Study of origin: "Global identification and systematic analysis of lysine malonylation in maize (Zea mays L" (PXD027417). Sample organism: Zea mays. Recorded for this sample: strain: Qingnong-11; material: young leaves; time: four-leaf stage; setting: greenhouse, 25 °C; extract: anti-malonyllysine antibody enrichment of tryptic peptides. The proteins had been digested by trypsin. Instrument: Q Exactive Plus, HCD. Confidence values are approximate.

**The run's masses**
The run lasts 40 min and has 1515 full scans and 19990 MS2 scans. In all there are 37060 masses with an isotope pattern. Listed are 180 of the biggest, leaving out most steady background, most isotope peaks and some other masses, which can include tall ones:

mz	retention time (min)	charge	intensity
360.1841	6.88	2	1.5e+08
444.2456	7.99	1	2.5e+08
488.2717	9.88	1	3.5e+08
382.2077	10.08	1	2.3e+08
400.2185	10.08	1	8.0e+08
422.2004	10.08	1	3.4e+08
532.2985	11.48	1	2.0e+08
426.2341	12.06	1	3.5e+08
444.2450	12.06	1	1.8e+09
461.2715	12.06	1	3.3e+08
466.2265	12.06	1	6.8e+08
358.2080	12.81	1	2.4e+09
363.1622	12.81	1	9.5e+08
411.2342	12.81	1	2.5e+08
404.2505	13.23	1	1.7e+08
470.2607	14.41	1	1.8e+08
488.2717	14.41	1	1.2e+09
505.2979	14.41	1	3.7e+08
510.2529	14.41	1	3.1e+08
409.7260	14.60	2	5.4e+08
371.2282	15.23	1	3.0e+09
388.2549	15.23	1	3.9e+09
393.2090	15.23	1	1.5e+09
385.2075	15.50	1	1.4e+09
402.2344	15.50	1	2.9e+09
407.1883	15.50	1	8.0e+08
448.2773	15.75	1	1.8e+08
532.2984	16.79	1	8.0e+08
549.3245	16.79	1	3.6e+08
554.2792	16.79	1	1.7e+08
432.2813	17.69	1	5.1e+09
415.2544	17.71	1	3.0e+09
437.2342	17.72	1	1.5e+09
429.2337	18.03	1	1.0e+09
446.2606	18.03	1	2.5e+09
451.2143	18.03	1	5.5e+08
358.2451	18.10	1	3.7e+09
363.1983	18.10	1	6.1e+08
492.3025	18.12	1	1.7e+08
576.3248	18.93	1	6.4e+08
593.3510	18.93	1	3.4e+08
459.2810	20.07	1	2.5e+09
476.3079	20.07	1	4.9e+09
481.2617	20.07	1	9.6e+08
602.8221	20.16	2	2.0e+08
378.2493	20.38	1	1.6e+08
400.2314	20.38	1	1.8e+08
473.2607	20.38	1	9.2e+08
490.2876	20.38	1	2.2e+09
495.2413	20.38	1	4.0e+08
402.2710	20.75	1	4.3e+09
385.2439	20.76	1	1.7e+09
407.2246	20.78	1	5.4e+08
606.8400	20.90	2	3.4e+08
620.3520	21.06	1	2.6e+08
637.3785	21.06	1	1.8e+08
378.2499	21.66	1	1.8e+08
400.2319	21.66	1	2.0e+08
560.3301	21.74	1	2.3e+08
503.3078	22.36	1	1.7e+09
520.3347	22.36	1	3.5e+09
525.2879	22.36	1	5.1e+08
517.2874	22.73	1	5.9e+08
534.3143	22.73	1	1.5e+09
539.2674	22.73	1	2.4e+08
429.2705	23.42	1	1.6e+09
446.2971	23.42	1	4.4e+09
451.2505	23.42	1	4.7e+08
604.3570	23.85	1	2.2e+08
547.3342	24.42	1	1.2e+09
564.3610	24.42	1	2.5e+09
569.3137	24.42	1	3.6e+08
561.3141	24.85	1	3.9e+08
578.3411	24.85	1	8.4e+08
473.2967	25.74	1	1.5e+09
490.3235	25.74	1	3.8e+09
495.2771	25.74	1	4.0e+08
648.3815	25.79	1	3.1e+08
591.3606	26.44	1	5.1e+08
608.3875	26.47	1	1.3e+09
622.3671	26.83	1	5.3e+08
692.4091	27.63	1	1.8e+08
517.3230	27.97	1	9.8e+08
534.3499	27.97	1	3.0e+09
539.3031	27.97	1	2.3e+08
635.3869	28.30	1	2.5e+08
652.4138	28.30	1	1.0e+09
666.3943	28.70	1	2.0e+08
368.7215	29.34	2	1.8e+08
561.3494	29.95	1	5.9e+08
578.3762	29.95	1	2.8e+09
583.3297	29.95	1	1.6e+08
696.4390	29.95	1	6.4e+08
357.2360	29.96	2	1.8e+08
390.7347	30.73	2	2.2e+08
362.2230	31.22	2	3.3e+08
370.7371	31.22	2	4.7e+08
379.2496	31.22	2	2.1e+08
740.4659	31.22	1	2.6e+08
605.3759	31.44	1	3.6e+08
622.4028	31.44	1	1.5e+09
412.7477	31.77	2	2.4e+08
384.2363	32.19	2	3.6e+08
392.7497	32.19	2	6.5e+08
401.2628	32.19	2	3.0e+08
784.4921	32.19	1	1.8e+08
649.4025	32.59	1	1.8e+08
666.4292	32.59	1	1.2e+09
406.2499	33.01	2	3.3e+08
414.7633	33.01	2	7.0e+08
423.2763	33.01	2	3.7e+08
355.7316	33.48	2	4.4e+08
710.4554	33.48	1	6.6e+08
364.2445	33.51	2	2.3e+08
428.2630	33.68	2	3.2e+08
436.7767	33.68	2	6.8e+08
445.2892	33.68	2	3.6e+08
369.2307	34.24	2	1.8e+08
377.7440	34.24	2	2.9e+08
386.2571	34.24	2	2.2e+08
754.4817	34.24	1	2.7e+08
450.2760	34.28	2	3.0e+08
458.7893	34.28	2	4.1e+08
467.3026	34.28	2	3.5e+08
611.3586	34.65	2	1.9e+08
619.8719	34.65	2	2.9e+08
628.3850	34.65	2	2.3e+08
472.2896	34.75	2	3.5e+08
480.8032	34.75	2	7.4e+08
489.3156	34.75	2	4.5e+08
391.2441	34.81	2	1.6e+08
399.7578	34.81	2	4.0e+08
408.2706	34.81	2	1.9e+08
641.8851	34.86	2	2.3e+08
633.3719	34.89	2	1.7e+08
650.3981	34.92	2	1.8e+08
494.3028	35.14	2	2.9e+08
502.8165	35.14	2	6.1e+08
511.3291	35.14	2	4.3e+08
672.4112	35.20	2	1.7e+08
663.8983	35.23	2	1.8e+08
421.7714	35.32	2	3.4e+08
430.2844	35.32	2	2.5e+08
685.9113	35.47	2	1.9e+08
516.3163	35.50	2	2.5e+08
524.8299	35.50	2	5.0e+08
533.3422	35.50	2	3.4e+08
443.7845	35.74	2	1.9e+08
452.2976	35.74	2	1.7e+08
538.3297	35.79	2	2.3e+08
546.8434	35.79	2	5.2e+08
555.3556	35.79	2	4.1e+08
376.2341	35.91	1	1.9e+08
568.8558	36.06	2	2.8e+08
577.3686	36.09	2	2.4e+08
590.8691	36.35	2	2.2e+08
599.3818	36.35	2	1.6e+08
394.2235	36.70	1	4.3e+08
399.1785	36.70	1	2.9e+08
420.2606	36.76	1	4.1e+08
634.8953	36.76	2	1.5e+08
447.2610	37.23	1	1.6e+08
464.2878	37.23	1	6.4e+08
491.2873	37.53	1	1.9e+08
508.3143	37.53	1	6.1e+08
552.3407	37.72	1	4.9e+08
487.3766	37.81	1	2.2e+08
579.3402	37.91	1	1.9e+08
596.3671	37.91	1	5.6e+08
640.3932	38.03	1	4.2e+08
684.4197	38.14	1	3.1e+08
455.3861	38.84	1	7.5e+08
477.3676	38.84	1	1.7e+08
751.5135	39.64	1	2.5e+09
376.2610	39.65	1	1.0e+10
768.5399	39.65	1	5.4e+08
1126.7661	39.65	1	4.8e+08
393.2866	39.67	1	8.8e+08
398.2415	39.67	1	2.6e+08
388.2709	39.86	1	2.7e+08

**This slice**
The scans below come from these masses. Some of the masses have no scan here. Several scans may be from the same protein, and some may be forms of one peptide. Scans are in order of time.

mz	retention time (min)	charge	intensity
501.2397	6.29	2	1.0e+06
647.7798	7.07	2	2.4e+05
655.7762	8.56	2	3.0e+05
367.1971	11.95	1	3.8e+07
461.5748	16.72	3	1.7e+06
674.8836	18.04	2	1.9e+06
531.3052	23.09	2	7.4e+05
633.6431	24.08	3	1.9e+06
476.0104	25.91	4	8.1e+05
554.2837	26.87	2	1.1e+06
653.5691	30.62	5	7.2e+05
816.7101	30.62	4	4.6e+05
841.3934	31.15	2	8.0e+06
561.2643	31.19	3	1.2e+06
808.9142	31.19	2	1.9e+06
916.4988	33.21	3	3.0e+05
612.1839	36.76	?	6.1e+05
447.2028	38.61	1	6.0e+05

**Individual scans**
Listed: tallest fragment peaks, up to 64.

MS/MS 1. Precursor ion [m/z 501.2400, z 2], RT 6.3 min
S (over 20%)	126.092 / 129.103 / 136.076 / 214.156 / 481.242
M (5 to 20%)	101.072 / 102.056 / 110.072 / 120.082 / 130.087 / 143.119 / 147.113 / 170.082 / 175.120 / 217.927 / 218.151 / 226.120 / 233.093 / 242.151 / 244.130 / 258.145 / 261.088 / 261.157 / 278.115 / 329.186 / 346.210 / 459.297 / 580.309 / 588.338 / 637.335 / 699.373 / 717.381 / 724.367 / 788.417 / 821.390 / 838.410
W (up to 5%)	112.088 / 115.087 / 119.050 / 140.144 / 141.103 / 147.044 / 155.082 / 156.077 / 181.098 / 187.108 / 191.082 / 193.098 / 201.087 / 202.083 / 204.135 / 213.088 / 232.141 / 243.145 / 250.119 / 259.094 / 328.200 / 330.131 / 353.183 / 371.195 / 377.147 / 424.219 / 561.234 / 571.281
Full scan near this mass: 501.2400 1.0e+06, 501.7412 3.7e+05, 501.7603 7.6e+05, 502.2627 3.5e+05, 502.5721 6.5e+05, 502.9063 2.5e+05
Ions assigned: 147.113 [y1 +K], 261.157 [y2 +N], 424.219 [y3 +Y], 481.242 [y4 +G], 580.309 [y5 +V], 637.335 [y6 +G], 724.367 [y7 +S], 838.410 [y8 +N], 278.115 [b2 +YN], 129.103 [y1-H2O], 130.087 [y1-NH3], 243.145 [y2-H2O], 244.130 [y2-NH3], 821.390 [y8-NH3], 261.088 [b2-NH3], 561.234 [b6-NH3], 250.119 [a2], 136.076 [imm Y]
Possible sequences: {"YNSGVGYNK": 0.99}
Protein: Mitochondrial outer membrane protein porin 6 (VDAC6, A0A317Y8M0)

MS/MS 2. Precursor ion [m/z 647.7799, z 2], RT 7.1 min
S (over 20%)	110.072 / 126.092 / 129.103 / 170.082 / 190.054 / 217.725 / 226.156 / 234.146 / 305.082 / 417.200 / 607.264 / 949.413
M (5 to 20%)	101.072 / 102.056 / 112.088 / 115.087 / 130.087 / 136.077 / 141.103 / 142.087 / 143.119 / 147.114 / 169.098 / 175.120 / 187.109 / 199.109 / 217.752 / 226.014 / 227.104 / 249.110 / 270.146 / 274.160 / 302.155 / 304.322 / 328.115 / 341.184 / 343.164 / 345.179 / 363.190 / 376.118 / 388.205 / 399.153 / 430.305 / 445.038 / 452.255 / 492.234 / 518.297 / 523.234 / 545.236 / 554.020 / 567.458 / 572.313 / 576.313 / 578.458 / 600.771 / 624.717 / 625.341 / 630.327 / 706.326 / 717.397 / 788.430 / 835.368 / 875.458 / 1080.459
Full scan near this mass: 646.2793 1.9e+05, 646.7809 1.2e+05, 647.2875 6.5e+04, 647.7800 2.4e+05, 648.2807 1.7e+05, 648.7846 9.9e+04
Ions assigned: 147.114 [y1 +K], 234.146 [y2 +S], 363.190 [y3 +E], 492.234 [y4 +E], 607.264 [y5 +D], 706.326 [y6 +V], 835.368 [y7 +E], 949.413 [y8 +N], 1080.459 [y9 +M], 129.103 [y1-H2O], 130.087 [y1-NH3], 345.179 [y3-H2O], 187.109 [a1], 102.056 [imm E]
Possible sequences: {"K(mal)MNEVDEESK": 0.99}
Protein: a variant or close relative of Stromal heat shock-related protein, chloroplastic (HSP70_8, A0A3L6G9D8)

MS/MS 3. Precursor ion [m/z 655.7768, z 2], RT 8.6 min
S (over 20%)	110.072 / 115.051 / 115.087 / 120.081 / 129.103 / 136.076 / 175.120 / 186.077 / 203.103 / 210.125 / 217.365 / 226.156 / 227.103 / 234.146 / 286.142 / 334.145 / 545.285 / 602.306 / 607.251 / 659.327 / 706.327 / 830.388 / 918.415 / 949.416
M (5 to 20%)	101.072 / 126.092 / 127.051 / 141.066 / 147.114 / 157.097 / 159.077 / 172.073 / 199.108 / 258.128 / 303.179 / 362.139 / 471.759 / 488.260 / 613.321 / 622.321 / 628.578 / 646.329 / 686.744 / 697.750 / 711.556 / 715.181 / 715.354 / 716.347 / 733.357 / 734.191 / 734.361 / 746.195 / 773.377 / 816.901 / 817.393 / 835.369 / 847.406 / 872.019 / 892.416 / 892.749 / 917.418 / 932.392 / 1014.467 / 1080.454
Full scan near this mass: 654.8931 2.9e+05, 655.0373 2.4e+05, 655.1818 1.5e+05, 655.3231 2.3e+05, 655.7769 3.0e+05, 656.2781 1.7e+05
Against scan 2, this peptide measures about 15.99 Da heavier. Shared peaks include that scan's y1, y2, y5, y6, y7 and y8.
Ions assigned: 147.114 [y1 +K], 234.146 [y2 +S], 607.251 [y5 +DEE], 706.327 [y6 +V], 835.369 [y7 +E], 949.416 [y8 +N], 362.139 [b2 +K(mal)M(ox)], 129.103 [y1-H2O], 932.392 [y8-NH3], 334.145 [a2]
Possible sequences: {"K(mal)M(ox)NEVDEESK": 0.90}
Protein: a variant or close relative of Stromal heat shock-related protein, chloroplastic (HSP70_8, A0A3L6G9D8)

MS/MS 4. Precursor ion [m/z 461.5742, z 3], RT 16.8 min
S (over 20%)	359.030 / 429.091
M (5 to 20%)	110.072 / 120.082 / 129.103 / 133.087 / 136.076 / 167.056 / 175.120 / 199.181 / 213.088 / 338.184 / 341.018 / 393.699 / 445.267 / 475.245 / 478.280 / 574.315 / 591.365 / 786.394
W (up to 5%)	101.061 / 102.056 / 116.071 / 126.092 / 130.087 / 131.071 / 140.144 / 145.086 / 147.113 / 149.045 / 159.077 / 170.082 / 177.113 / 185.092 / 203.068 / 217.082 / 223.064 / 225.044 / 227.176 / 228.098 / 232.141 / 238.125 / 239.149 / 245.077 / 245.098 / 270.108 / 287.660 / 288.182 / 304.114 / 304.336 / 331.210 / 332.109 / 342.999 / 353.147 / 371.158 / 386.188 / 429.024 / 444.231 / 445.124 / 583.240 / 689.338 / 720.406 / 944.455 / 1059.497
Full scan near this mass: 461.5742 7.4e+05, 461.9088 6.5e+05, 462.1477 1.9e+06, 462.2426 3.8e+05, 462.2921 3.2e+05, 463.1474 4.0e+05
Ions assigned: 175.120 [y1 +R], 338.184 [y2 +Y], 475.245 [y3 +H], 238.125 [y3²⁺], 574.315 [y4 +V], 287.660 [y4²⁺], 689.338 [y5 +D], 786.394 [y6 +P], 393.699 [y6²⁺], 444.231 [y7²⁺ +T], 944.455 [y8 +G], 1059.497 [y9 +D], 386.188 [y10³⁺ +P], 227.176 [b2 +LL], 199.181 [a2], 270.108 [int. PDG], 371.158 [int. PDGT], 583.240 [int. PDGTPD], 110.072 [imm H], 136.076 [imm Y]
Possible sequences: {"LLPDGTPDVHYR": 0.99}
Protein: Photosynthetic NDH subunit of subcomplex B 3 chloroplastic (ZEAMMB73_Zm00001d006398, A0A1D6EVV4)

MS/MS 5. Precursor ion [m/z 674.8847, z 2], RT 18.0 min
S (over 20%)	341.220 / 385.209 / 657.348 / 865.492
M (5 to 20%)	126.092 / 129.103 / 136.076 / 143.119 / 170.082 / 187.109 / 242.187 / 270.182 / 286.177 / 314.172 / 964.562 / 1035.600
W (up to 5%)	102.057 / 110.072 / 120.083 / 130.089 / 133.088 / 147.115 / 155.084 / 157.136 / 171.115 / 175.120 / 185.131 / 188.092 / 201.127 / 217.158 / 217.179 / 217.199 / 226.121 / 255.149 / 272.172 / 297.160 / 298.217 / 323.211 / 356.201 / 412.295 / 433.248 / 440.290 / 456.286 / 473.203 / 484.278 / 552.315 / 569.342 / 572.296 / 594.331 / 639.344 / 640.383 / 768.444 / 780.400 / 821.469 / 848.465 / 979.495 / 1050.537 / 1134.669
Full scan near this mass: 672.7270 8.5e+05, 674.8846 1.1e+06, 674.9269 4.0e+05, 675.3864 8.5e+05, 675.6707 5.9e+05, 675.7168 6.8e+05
Ions assigned: 175.120 [y1 +R], 272.172 [y2 +P], 569.342 [y5 +PVT], 640.383 [y6 +A], 768.444 [y8 +GA], 865.492 [y9 +P], 433.248 [y9²⁺], 964.562 [y10 +V], 1035.600 [y11 +A], 1134.669 [y12 +V], 314.172 [b2 +K(mal)V], 385.209 [b3 +A], 484.278 [b4 +V], 255.149 [y2-NH3], 552.315 [y5-NH3], 848.465 [y9-NH3], 187.109 [a1], 286.177 [a2], 456.286 [a4], 143.119 [int. VA-CO], 155.084 [int. PG], 171.115 [int. VA], 201.127 [int. VT], 226.121 [int. PGA], 270.182 [int. VAV], 297.160 [int. PGAA]
Possible sequences: {"K(mal)VAVPGAAPVTPR": 0.99}
Protein: Uridine 5'-monophosphate synthase (ZEAMMB73_Zm00001d011855, A0A1D6G4I8)

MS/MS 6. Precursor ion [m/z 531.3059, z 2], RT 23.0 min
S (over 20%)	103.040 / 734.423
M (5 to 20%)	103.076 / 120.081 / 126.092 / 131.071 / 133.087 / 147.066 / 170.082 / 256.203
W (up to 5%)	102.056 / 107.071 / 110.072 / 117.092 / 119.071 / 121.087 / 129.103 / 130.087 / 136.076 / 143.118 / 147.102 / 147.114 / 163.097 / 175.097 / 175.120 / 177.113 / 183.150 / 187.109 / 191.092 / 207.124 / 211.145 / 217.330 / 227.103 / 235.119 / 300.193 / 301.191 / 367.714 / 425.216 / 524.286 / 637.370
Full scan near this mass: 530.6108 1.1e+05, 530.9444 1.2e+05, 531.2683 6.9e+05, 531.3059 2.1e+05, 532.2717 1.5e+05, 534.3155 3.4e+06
Ions assigned: 175.120 [y1 +R], 425.216 [y3 +SY], 524.286 [y4 +V], 734.423 [y6 +PL], 367.714 [y6²⁺], 187.109 [a1], 300.193 [a2], 136.076 [imm Y], 301.191 [a2 isotope]
Possible sequences: {"K(mal)LPLVSYR": 0.99}
Protein: tripeptidyl-peptidase II (LOC103627523, A0A1D6HFC3)

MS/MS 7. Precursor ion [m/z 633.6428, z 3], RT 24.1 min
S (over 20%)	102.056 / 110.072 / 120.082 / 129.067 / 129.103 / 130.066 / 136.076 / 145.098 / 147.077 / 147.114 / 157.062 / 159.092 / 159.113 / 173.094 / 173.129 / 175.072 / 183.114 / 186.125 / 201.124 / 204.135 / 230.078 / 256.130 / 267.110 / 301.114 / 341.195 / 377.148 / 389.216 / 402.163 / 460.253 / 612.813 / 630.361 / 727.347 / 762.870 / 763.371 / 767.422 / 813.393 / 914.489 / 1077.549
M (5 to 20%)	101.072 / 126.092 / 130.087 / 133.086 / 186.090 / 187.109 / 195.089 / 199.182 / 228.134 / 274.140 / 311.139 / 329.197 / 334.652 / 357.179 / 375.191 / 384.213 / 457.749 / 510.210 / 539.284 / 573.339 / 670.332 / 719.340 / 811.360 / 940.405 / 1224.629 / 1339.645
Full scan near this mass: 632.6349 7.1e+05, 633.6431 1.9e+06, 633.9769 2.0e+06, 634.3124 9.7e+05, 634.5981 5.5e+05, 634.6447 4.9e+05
Ions assigned: 147.114 [y1 +K], 204.135 [y2 +G], 389.216 [y4 +GQ], 460.253 [y5 +A], 573.339 [y6 +L], 630.361 [y7 +G], 767.422 [y8 +H], 384.213 [y8²⁺], 914.489 [y9 +F], 457.749 [y9²⁺], 1077.549 [y10 +Y], 539.284 [y10²⁺], 1224.629 [y11 +F], 612.813 [y11²⁺], 1339.645 [y12 +D], 670.332 [y12²⁺], 727.347 [y13²⁺ +N], 762.870 [y14²⁺ +A], 813.393 [y15²⁺ +T], 175.072 [b2 +SS], 274.140 [b3 +V], 375.191 [b4 +T], 129.103 [y1-H2O], 130.087 [y1-NH3], 186.125 [y2-H2O], 187.109 [y2-NH3], 157.062 [b2-H2O], 256.130 [b3-H2O], 357.179 [b4-H2O], 147.077 [a2], 129.067 [int. AG], 145.098 [int. TA-CO], 173.094 [int. TA], 173.129 [int. VT-CO], 183.114 [int. VT-H2O], 186.090 [int. AN], 195.089 [int. HG], 201.124 [int. VT], 230.078 [int. ND], 301.114 [int. AND], 311.139 [int. FY], 377.148 [int. NDF], 402.163 [int. TAND], 101.072 [imm Q], 110.072 [imm H], 120.082 [imm F], 136.076 [imm Y], 763.371 [y14²⁺ isotope]
Possible sequences: {"SSVTANDFYFHGLAGQGK": 0.99}
Protein: Germin-like protein (glp1, Q6TM44)

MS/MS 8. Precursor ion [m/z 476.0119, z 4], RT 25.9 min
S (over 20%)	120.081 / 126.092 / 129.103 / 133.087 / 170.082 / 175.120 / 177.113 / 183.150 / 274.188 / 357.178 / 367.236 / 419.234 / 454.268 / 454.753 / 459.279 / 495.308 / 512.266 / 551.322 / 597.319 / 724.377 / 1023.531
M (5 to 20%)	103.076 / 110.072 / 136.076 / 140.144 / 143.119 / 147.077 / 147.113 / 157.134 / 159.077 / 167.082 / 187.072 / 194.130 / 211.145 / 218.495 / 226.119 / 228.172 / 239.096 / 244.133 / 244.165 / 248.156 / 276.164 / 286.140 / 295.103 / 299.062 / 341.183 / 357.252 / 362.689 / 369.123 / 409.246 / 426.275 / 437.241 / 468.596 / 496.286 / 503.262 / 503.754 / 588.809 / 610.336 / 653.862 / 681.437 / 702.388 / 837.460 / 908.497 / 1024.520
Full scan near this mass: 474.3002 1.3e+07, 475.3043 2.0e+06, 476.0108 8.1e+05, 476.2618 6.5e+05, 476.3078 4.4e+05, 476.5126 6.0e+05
Ions assigned: no assignments
Possible sequences: not identified

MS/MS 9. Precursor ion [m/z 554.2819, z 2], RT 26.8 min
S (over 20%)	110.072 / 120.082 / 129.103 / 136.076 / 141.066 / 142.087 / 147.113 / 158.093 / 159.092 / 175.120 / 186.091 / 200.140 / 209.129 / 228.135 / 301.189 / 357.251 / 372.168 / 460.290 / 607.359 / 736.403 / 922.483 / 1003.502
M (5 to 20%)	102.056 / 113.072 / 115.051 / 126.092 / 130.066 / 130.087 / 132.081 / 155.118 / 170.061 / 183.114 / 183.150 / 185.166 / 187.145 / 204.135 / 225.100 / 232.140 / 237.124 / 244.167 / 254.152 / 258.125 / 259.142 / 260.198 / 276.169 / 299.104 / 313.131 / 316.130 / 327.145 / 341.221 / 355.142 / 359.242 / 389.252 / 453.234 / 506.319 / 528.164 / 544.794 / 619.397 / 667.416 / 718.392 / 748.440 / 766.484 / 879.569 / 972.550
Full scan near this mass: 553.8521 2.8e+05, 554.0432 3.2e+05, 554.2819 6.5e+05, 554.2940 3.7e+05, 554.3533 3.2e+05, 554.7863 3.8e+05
Ions assigned: 175.120 [y1 +R], 276.169 [y2 +T], 389.252 [y3 +I], 460.290 [y4 +A], 607.359 [y5 +F], 736.403 [y6 +E], 922.483 [y7 +W], 186.091 [b2 +NA], 372.168 [b3 +W], 259.142 [y2-NH3], 718.392 [y6-H2O], 453.234 [y7-NH3²⁺], 355.142 [b3-NH3], 158.093 [a2], 258.125 [int. AW], 316.130 [int. WE], 102.056 [imm E], 120.082 [imm F], 159.092 [imm W]
Possible sequences: {"NAWEFAITR": 0.90}
Protein: Outer envelope pore protein 24, chloroplastic (OEP24_0, A0A3L6EPD3)

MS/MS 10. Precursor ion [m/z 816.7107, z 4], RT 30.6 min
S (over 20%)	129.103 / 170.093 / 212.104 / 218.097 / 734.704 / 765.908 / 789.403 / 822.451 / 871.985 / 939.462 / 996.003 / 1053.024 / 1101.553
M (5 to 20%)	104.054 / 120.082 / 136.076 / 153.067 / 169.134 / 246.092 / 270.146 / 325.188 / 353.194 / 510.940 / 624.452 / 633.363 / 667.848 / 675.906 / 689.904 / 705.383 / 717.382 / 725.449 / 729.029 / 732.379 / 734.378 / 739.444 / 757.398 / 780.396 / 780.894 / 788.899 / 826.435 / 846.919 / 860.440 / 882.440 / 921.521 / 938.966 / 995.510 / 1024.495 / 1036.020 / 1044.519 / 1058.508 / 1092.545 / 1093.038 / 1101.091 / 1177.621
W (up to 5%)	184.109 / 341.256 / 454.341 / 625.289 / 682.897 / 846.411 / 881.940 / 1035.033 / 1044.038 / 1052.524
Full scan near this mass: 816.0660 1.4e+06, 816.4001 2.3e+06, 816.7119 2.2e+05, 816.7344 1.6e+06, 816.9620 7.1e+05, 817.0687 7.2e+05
Ions assigned: 705.383 [y5], 353.194 [y5²⁺], 667.848 [y12²⁺], 717.382 [y13²⁺ +V], 765.908 [y14²⁺ +P], 510.940 [y14³⁺], 822.451 [y15²⁺ +L], 871.985 [y16²⁺ +V], 921.521 [y17²⁺ +V], 341.256 [b3 +KVI], 454.341 [b4 +L], 757.398 [y14-NH3²⁺], 136.076 [imm Y]
Possible sequences: {"KVILKDK(mal)PDADIVVLPVGSVVTADYRPNR": 0.50, "KVILK(mal)DKPDADIVVLPVGSVVTADYRPNR": 0.40}
Protein: Subtilisin-chymotrypsin inhibitor-2A (ICI2_1, A0A8J8Y7K7)

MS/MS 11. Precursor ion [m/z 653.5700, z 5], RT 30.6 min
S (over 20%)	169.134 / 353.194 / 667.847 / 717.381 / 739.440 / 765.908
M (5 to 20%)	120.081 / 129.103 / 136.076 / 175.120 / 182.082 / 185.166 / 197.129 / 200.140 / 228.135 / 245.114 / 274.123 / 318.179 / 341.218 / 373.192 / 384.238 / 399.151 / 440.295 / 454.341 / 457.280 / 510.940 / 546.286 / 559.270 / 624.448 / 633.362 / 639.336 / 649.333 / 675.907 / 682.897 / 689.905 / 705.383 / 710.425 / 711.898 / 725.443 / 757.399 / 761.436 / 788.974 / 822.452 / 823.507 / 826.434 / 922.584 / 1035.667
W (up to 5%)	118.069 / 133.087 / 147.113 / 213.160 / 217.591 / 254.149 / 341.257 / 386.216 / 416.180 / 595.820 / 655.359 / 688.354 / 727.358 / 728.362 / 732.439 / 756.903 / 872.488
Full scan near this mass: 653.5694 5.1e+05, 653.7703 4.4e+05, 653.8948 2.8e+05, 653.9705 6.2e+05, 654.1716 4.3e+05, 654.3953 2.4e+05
Ions assigned: 175.120 [y1 +R], 386.216 [y3 +PN], 705.383 [y5 +YR], 353.194 [y5²⁺], 546.286 [y9²⁺], 595.820 [y10²⁺ +V], 639.336 [y11²⁺ +S], 667.847 [y12²⁺ +G], 717.381 [y13²⁺ +V], 765.908 [y14²⁺ +P], 510.940 [y14³⁺], 822.452 [y15²⁺ +L], 341.257 [b3 +KVI], 454.341 [b4 +L], 655.359 [b11²⁺], 711.898 [b12²⁺ +I], 761.436 [b13²⁺ +V], 688.354 [y5-NH3], 756.903 [y14-H2O²⁺], 757.399 [y14-NH3²⁺], 169.134 [int. PV-CO], 185.166 [int. VI-CO], 197.129 [int. PV], 213.160 [int. VI], 254.149 [int. PVG], 399.151 [int. PDAD], 136.076 [imm Y]
Possible sequences: {"KVILKDK(mal)PDADIVVLPVGSVVTADYRPNR": 0.50, "KVILK(mal)DKPDADIVVLPVGSVVTADYRPNR": 0.45}
Protein: Subtilisin-chymotrypsin inhibitor-2A (ICI2_1, A0A8J8Y7K7)

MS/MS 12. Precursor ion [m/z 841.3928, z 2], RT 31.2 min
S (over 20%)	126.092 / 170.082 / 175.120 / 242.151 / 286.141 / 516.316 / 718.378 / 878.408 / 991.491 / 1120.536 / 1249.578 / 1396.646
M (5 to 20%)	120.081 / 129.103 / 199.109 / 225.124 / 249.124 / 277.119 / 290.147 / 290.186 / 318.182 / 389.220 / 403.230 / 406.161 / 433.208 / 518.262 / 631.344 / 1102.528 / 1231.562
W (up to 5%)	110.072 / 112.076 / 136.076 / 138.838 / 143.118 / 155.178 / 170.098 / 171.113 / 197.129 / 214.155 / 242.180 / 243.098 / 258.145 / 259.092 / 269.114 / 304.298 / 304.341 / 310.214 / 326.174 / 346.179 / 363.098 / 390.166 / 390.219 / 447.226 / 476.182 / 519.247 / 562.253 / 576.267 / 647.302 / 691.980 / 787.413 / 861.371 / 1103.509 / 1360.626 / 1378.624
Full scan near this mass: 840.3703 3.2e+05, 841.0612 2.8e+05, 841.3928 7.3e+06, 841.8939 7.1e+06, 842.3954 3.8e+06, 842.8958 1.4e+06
Ions assigned: 175.120 [y1 +R], 290.147 [y2 +D], 403.230 [y3 +I], 516.316 [y4 +L], 631.344 [y5 +D], 718.378 [y6 +S], 878.408 [y7 +C(cam)], 991.491 [y8 +L], 1120.536 [y9 +E], 1249.578 [y10 +E], 1396.646 [y11 +F], 286.141 [b2 +AK(mal)], 433.208 [b3 +F], 562.253 [b4 +E], 1102.528 [y9-H2O], 1103.509 [y9-NH3], 1231.562 [y10-H2O], 1378.624 [y11-H2O], 269.114 [b2-NH3], 258.145 [a2], 249.124 [int. FE-CO], 259.092 [int. EE], 277.119 [int. FE], 363.098 [int. C(cam)SD], 406.161 [int. FEE], 476.182 [int. LC(cam)SD], 519.247 [int. FEEL], 120.081 [imm F]
Possible sequences: {"AK(mal)FEELC(cam)SDLIDR": 0.50, "AK(mal)FEELC(cam)SDLLDR": 0.50}
Protein: Stromal heat shock-related protein, chloroplastic (HSP70_8, A0A3L6G9D8)

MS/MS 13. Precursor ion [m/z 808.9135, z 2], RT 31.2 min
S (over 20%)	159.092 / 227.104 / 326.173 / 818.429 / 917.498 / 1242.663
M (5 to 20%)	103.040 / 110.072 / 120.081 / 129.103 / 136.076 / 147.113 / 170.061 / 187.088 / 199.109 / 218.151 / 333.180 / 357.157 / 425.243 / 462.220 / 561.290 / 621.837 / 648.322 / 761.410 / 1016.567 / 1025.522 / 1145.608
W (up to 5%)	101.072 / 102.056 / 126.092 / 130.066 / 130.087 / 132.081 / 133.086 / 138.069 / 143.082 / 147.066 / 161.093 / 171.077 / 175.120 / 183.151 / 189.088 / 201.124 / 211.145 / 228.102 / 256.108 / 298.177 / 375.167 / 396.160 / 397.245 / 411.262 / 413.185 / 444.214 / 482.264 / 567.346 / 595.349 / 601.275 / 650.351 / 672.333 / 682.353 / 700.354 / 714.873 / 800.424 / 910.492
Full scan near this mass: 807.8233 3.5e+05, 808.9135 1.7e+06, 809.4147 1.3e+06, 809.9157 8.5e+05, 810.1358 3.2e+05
Ions assigned: 147.113 [y1 +K], 218.151 [y2 +A], 333.180 [y3 +D], 462.220 [y4 +E], 561.290 [y5 +V], 648.322 [y6 +S], 761.410 [y7 +L], 818.429 [y8 +G], 917.498 [y9 +V], 1016.567 [y10 +V], 1145.608 [y11 +E], 1242.663 [y12 +P], 621.837 [y12²⁺], 714.873 [y13²⁺ +W], 189.088 [b2 +TS], 375.167 [b3 +W], 129.103 [y1-H2O], 130.087 [y1-NH3], 201.124 [y2-NH3], 444.214 [y4-H2O], 171.077 [b2-H2O], 357.157 [b3-H2O], 161.093 [a2], 199.109 [int. PE-CO], 227.104 [int. PE], 326.173 [int. PEV], 413.185 [int. WPE], 425.243 [int. PEVV], 482.264 [int. PEVVG], 595.349 [int. PEVVGL], 102.056 [imm E], 159.092 [imm W]
Possible sequences: {"TSWPEVVGLSVEDAK": 0.99}
Protein: Subtilisin-chymotrypsin inhibitor-2A (ICI2_1, A0A8J8Y7K7)

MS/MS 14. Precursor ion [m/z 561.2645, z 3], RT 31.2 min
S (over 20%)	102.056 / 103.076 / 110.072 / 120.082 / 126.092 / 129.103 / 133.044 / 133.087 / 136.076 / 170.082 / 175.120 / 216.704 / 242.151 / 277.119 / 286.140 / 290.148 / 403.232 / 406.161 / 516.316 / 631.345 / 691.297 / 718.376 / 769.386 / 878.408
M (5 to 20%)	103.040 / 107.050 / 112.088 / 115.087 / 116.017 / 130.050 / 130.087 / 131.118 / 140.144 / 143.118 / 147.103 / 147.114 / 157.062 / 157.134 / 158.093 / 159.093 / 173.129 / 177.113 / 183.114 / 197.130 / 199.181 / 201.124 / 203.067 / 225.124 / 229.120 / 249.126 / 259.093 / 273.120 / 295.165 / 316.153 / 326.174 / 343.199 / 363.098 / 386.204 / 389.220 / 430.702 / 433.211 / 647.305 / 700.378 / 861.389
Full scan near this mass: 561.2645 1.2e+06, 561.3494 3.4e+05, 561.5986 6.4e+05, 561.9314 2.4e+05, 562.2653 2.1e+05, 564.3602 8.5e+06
Ions assigned: 175.120 [y1 +R], 290.148 [y2 +D], 403.232 [y3 +I], 516.316 [y4 +L], 631.345 [y5 +D], 718.376 [y6 +S], 878.408 [y7 +C(cam)], 286.140 [b2 +AK(mal)], 433.211 [b3 +F], 691.297 [b5 +EE], 158.093 [y1-NH3], 273.120 [y2-NH3], 386.204 [y3-NH3], 861.389 [y7-NH3], 430.702 [y7-H2O²⁺], 201.124 [int. DL-CO], 203.067 [int. SD], 229.120 [int. DL], 249.126 [int. FE-CO], 259.093 [int. EE], 277.119 [int. FE], 316.153 [int. SDL], 363.098 [int. C(cam)SD], 406.161 [int. FEE], 102.056 [imm E], 112.088 [imm R-NH3], 120.082 [imm F], 133.044 [imm C(cam)]
Possible sequences: {"AK(mal)FEELC(cam)SDLIDR": 0.50, "AK(mal)FEELC(cam)SDLLDR": 0.50}
Protein: Stromal heat shock-related protein, chloroplastic (HSP70_8, A0A3L6G9D8)

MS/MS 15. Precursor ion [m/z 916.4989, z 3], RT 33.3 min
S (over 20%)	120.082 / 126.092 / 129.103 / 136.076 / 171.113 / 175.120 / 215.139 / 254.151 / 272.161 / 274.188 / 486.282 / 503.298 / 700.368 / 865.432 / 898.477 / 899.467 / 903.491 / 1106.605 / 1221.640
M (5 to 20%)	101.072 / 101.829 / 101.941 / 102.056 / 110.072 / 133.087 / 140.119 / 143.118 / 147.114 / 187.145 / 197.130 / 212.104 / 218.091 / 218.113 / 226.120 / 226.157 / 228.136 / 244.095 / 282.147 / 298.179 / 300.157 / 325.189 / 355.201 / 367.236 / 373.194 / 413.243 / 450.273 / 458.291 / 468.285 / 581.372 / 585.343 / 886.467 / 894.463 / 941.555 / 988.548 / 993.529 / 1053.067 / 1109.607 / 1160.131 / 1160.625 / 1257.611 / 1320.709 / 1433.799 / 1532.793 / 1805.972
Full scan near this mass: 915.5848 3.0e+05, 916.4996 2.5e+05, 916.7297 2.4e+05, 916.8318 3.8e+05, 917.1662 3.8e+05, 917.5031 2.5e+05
Ions assigned: 175.120 [y1 +R], 274.188 [y2 +V], 865.432 [y7], 993.529 [y8 +K], 1106.605 [y9 +L], 1221.640 [y10 +D], 1320.709 [y11 +V], 1433.799 [y12 +L], 1805.972 [y16], 903.491 [y16²⁺], 171.113 [b2 +GL], 272.161 [b3 +T], 254.151 [b3-H2O], 367.236 [b4-H2O], 468.285 [b5-H2O], 581.372 [b6-H2O], 143.118 [a2], 187.145 [int. LT-CO], 197.130 [int. LT-H2O], 215.139 [int. LT], 226.120 [int. PGA], 226.157 [int. KP], 244.095 [int. QD], 373.194 [int. PGAF], 585.343 [int. PGAFLV], 101.072 [imm Q], 102.056 [imm E], 110.072 [imm H], 120.082 [imm F]
Possible sequences: {"GLTLTLEK(mal)PGAFLVDLKPHNQDVR": 0.99}
Protein: Outer envelope pore protein 24, chloroplastic (OEP24_0, A0A3L6EPD3)

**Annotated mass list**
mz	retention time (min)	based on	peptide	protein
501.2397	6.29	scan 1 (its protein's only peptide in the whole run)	YNSGVGYNK	VDAC6 (rests on one peptide)
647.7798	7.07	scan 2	K(mal)MNEVDEESK	a variant or close relative of Stromal heat shock-related protein, chloroplastic (A0A3L6G9D8)
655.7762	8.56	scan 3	K(mal)M(ox)NEVDEESK	a variant or close relative of Stromal heat shock-related protein, chloroplastic (A0A3L6G9D8)
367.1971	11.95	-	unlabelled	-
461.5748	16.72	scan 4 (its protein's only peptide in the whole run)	LLPDGTPDVHYR	Photosynthetic NDH subunit of subcomplex B 3 chloroplastic (A0A1D6EVV4) (rests on one peptide)
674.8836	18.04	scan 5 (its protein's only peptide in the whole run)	K(mal)VAVPGAAPVTPR	Uridine 5'-monophosphate synthase (A0A1D6G4I8) (rests on one peptide)
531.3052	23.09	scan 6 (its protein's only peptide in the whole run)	K(mal)LPLVSYR	tripeptidyl-peptidase II (A0A1D6HFC3) (rests on one peptide)
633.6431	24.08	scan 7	SSVTANDFYFHGLAGQGK	glp1
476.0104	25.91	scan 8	unlabelled	-
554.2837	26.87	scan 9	NAWEFAITR	Outer envelope pore protein 24, chloroplastic (A0A3L6EPD3)
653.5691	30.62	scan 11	KVILKDK(mal)PDADIVVLPVGSVVTADYRPNR (site uncertain)	Subtilisin-chymotrypsin inhibitor-2A (A0A8J8Y7K7)
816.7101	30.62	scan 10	KVILKDK(mal)PDADIVVLPVGSVVTADYRPNR (site uncertain)	Subtilisin-chymotrypsin inhibitor-2A (A0A8J8Y7K7)
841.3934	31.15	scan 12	AK(mal)FEELC(cam)SDLIDR (I or L uncertain)	Stromal heat shock-related protein, chloroplastic (A0A3L6G9D8)
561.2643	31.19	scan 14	AK(mal)FEELC(cam)SDLIDR (I or L uncertain)	Stromal heat shock-related protein, chloroplastic (A0A3L6G9D8)
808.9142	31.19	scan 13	TSWPEVVGLSVEDAK	Subtilisin-chymotrypsin inhibitor-2A (A0A8J8Y7K7)
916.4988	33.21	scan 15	GLTLTLEK(mal)PGAFLVDLKPHNQDVR	Outer envelope pore protein 24, chloroplastic (A0A3L6EPD3)
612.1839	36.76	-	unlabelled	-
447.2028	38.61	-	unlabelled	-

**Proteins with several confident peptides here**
- Scans 2, 3, 12 and 14: 2 peptides of Stromal heat shock-related protein, chloroplastic (HSP70_8, A0A3L6G9D8) or of its close relatives.
- Scans 9 and 15: 2 peptides of Outer envelope pore protein 24, chloroplastic (OEP24_0, A0A3L6EPD3). These scans cover residues 46-69 and 158-166 of its 226 residues.
- Scans 10, 11 and 13: 2 peptides of Subtilisin-chymotrypsin inhibitor-2A (ICI2_1, A0A8J8Y7K7). These scans cover residues 15-58 of its 73 residues.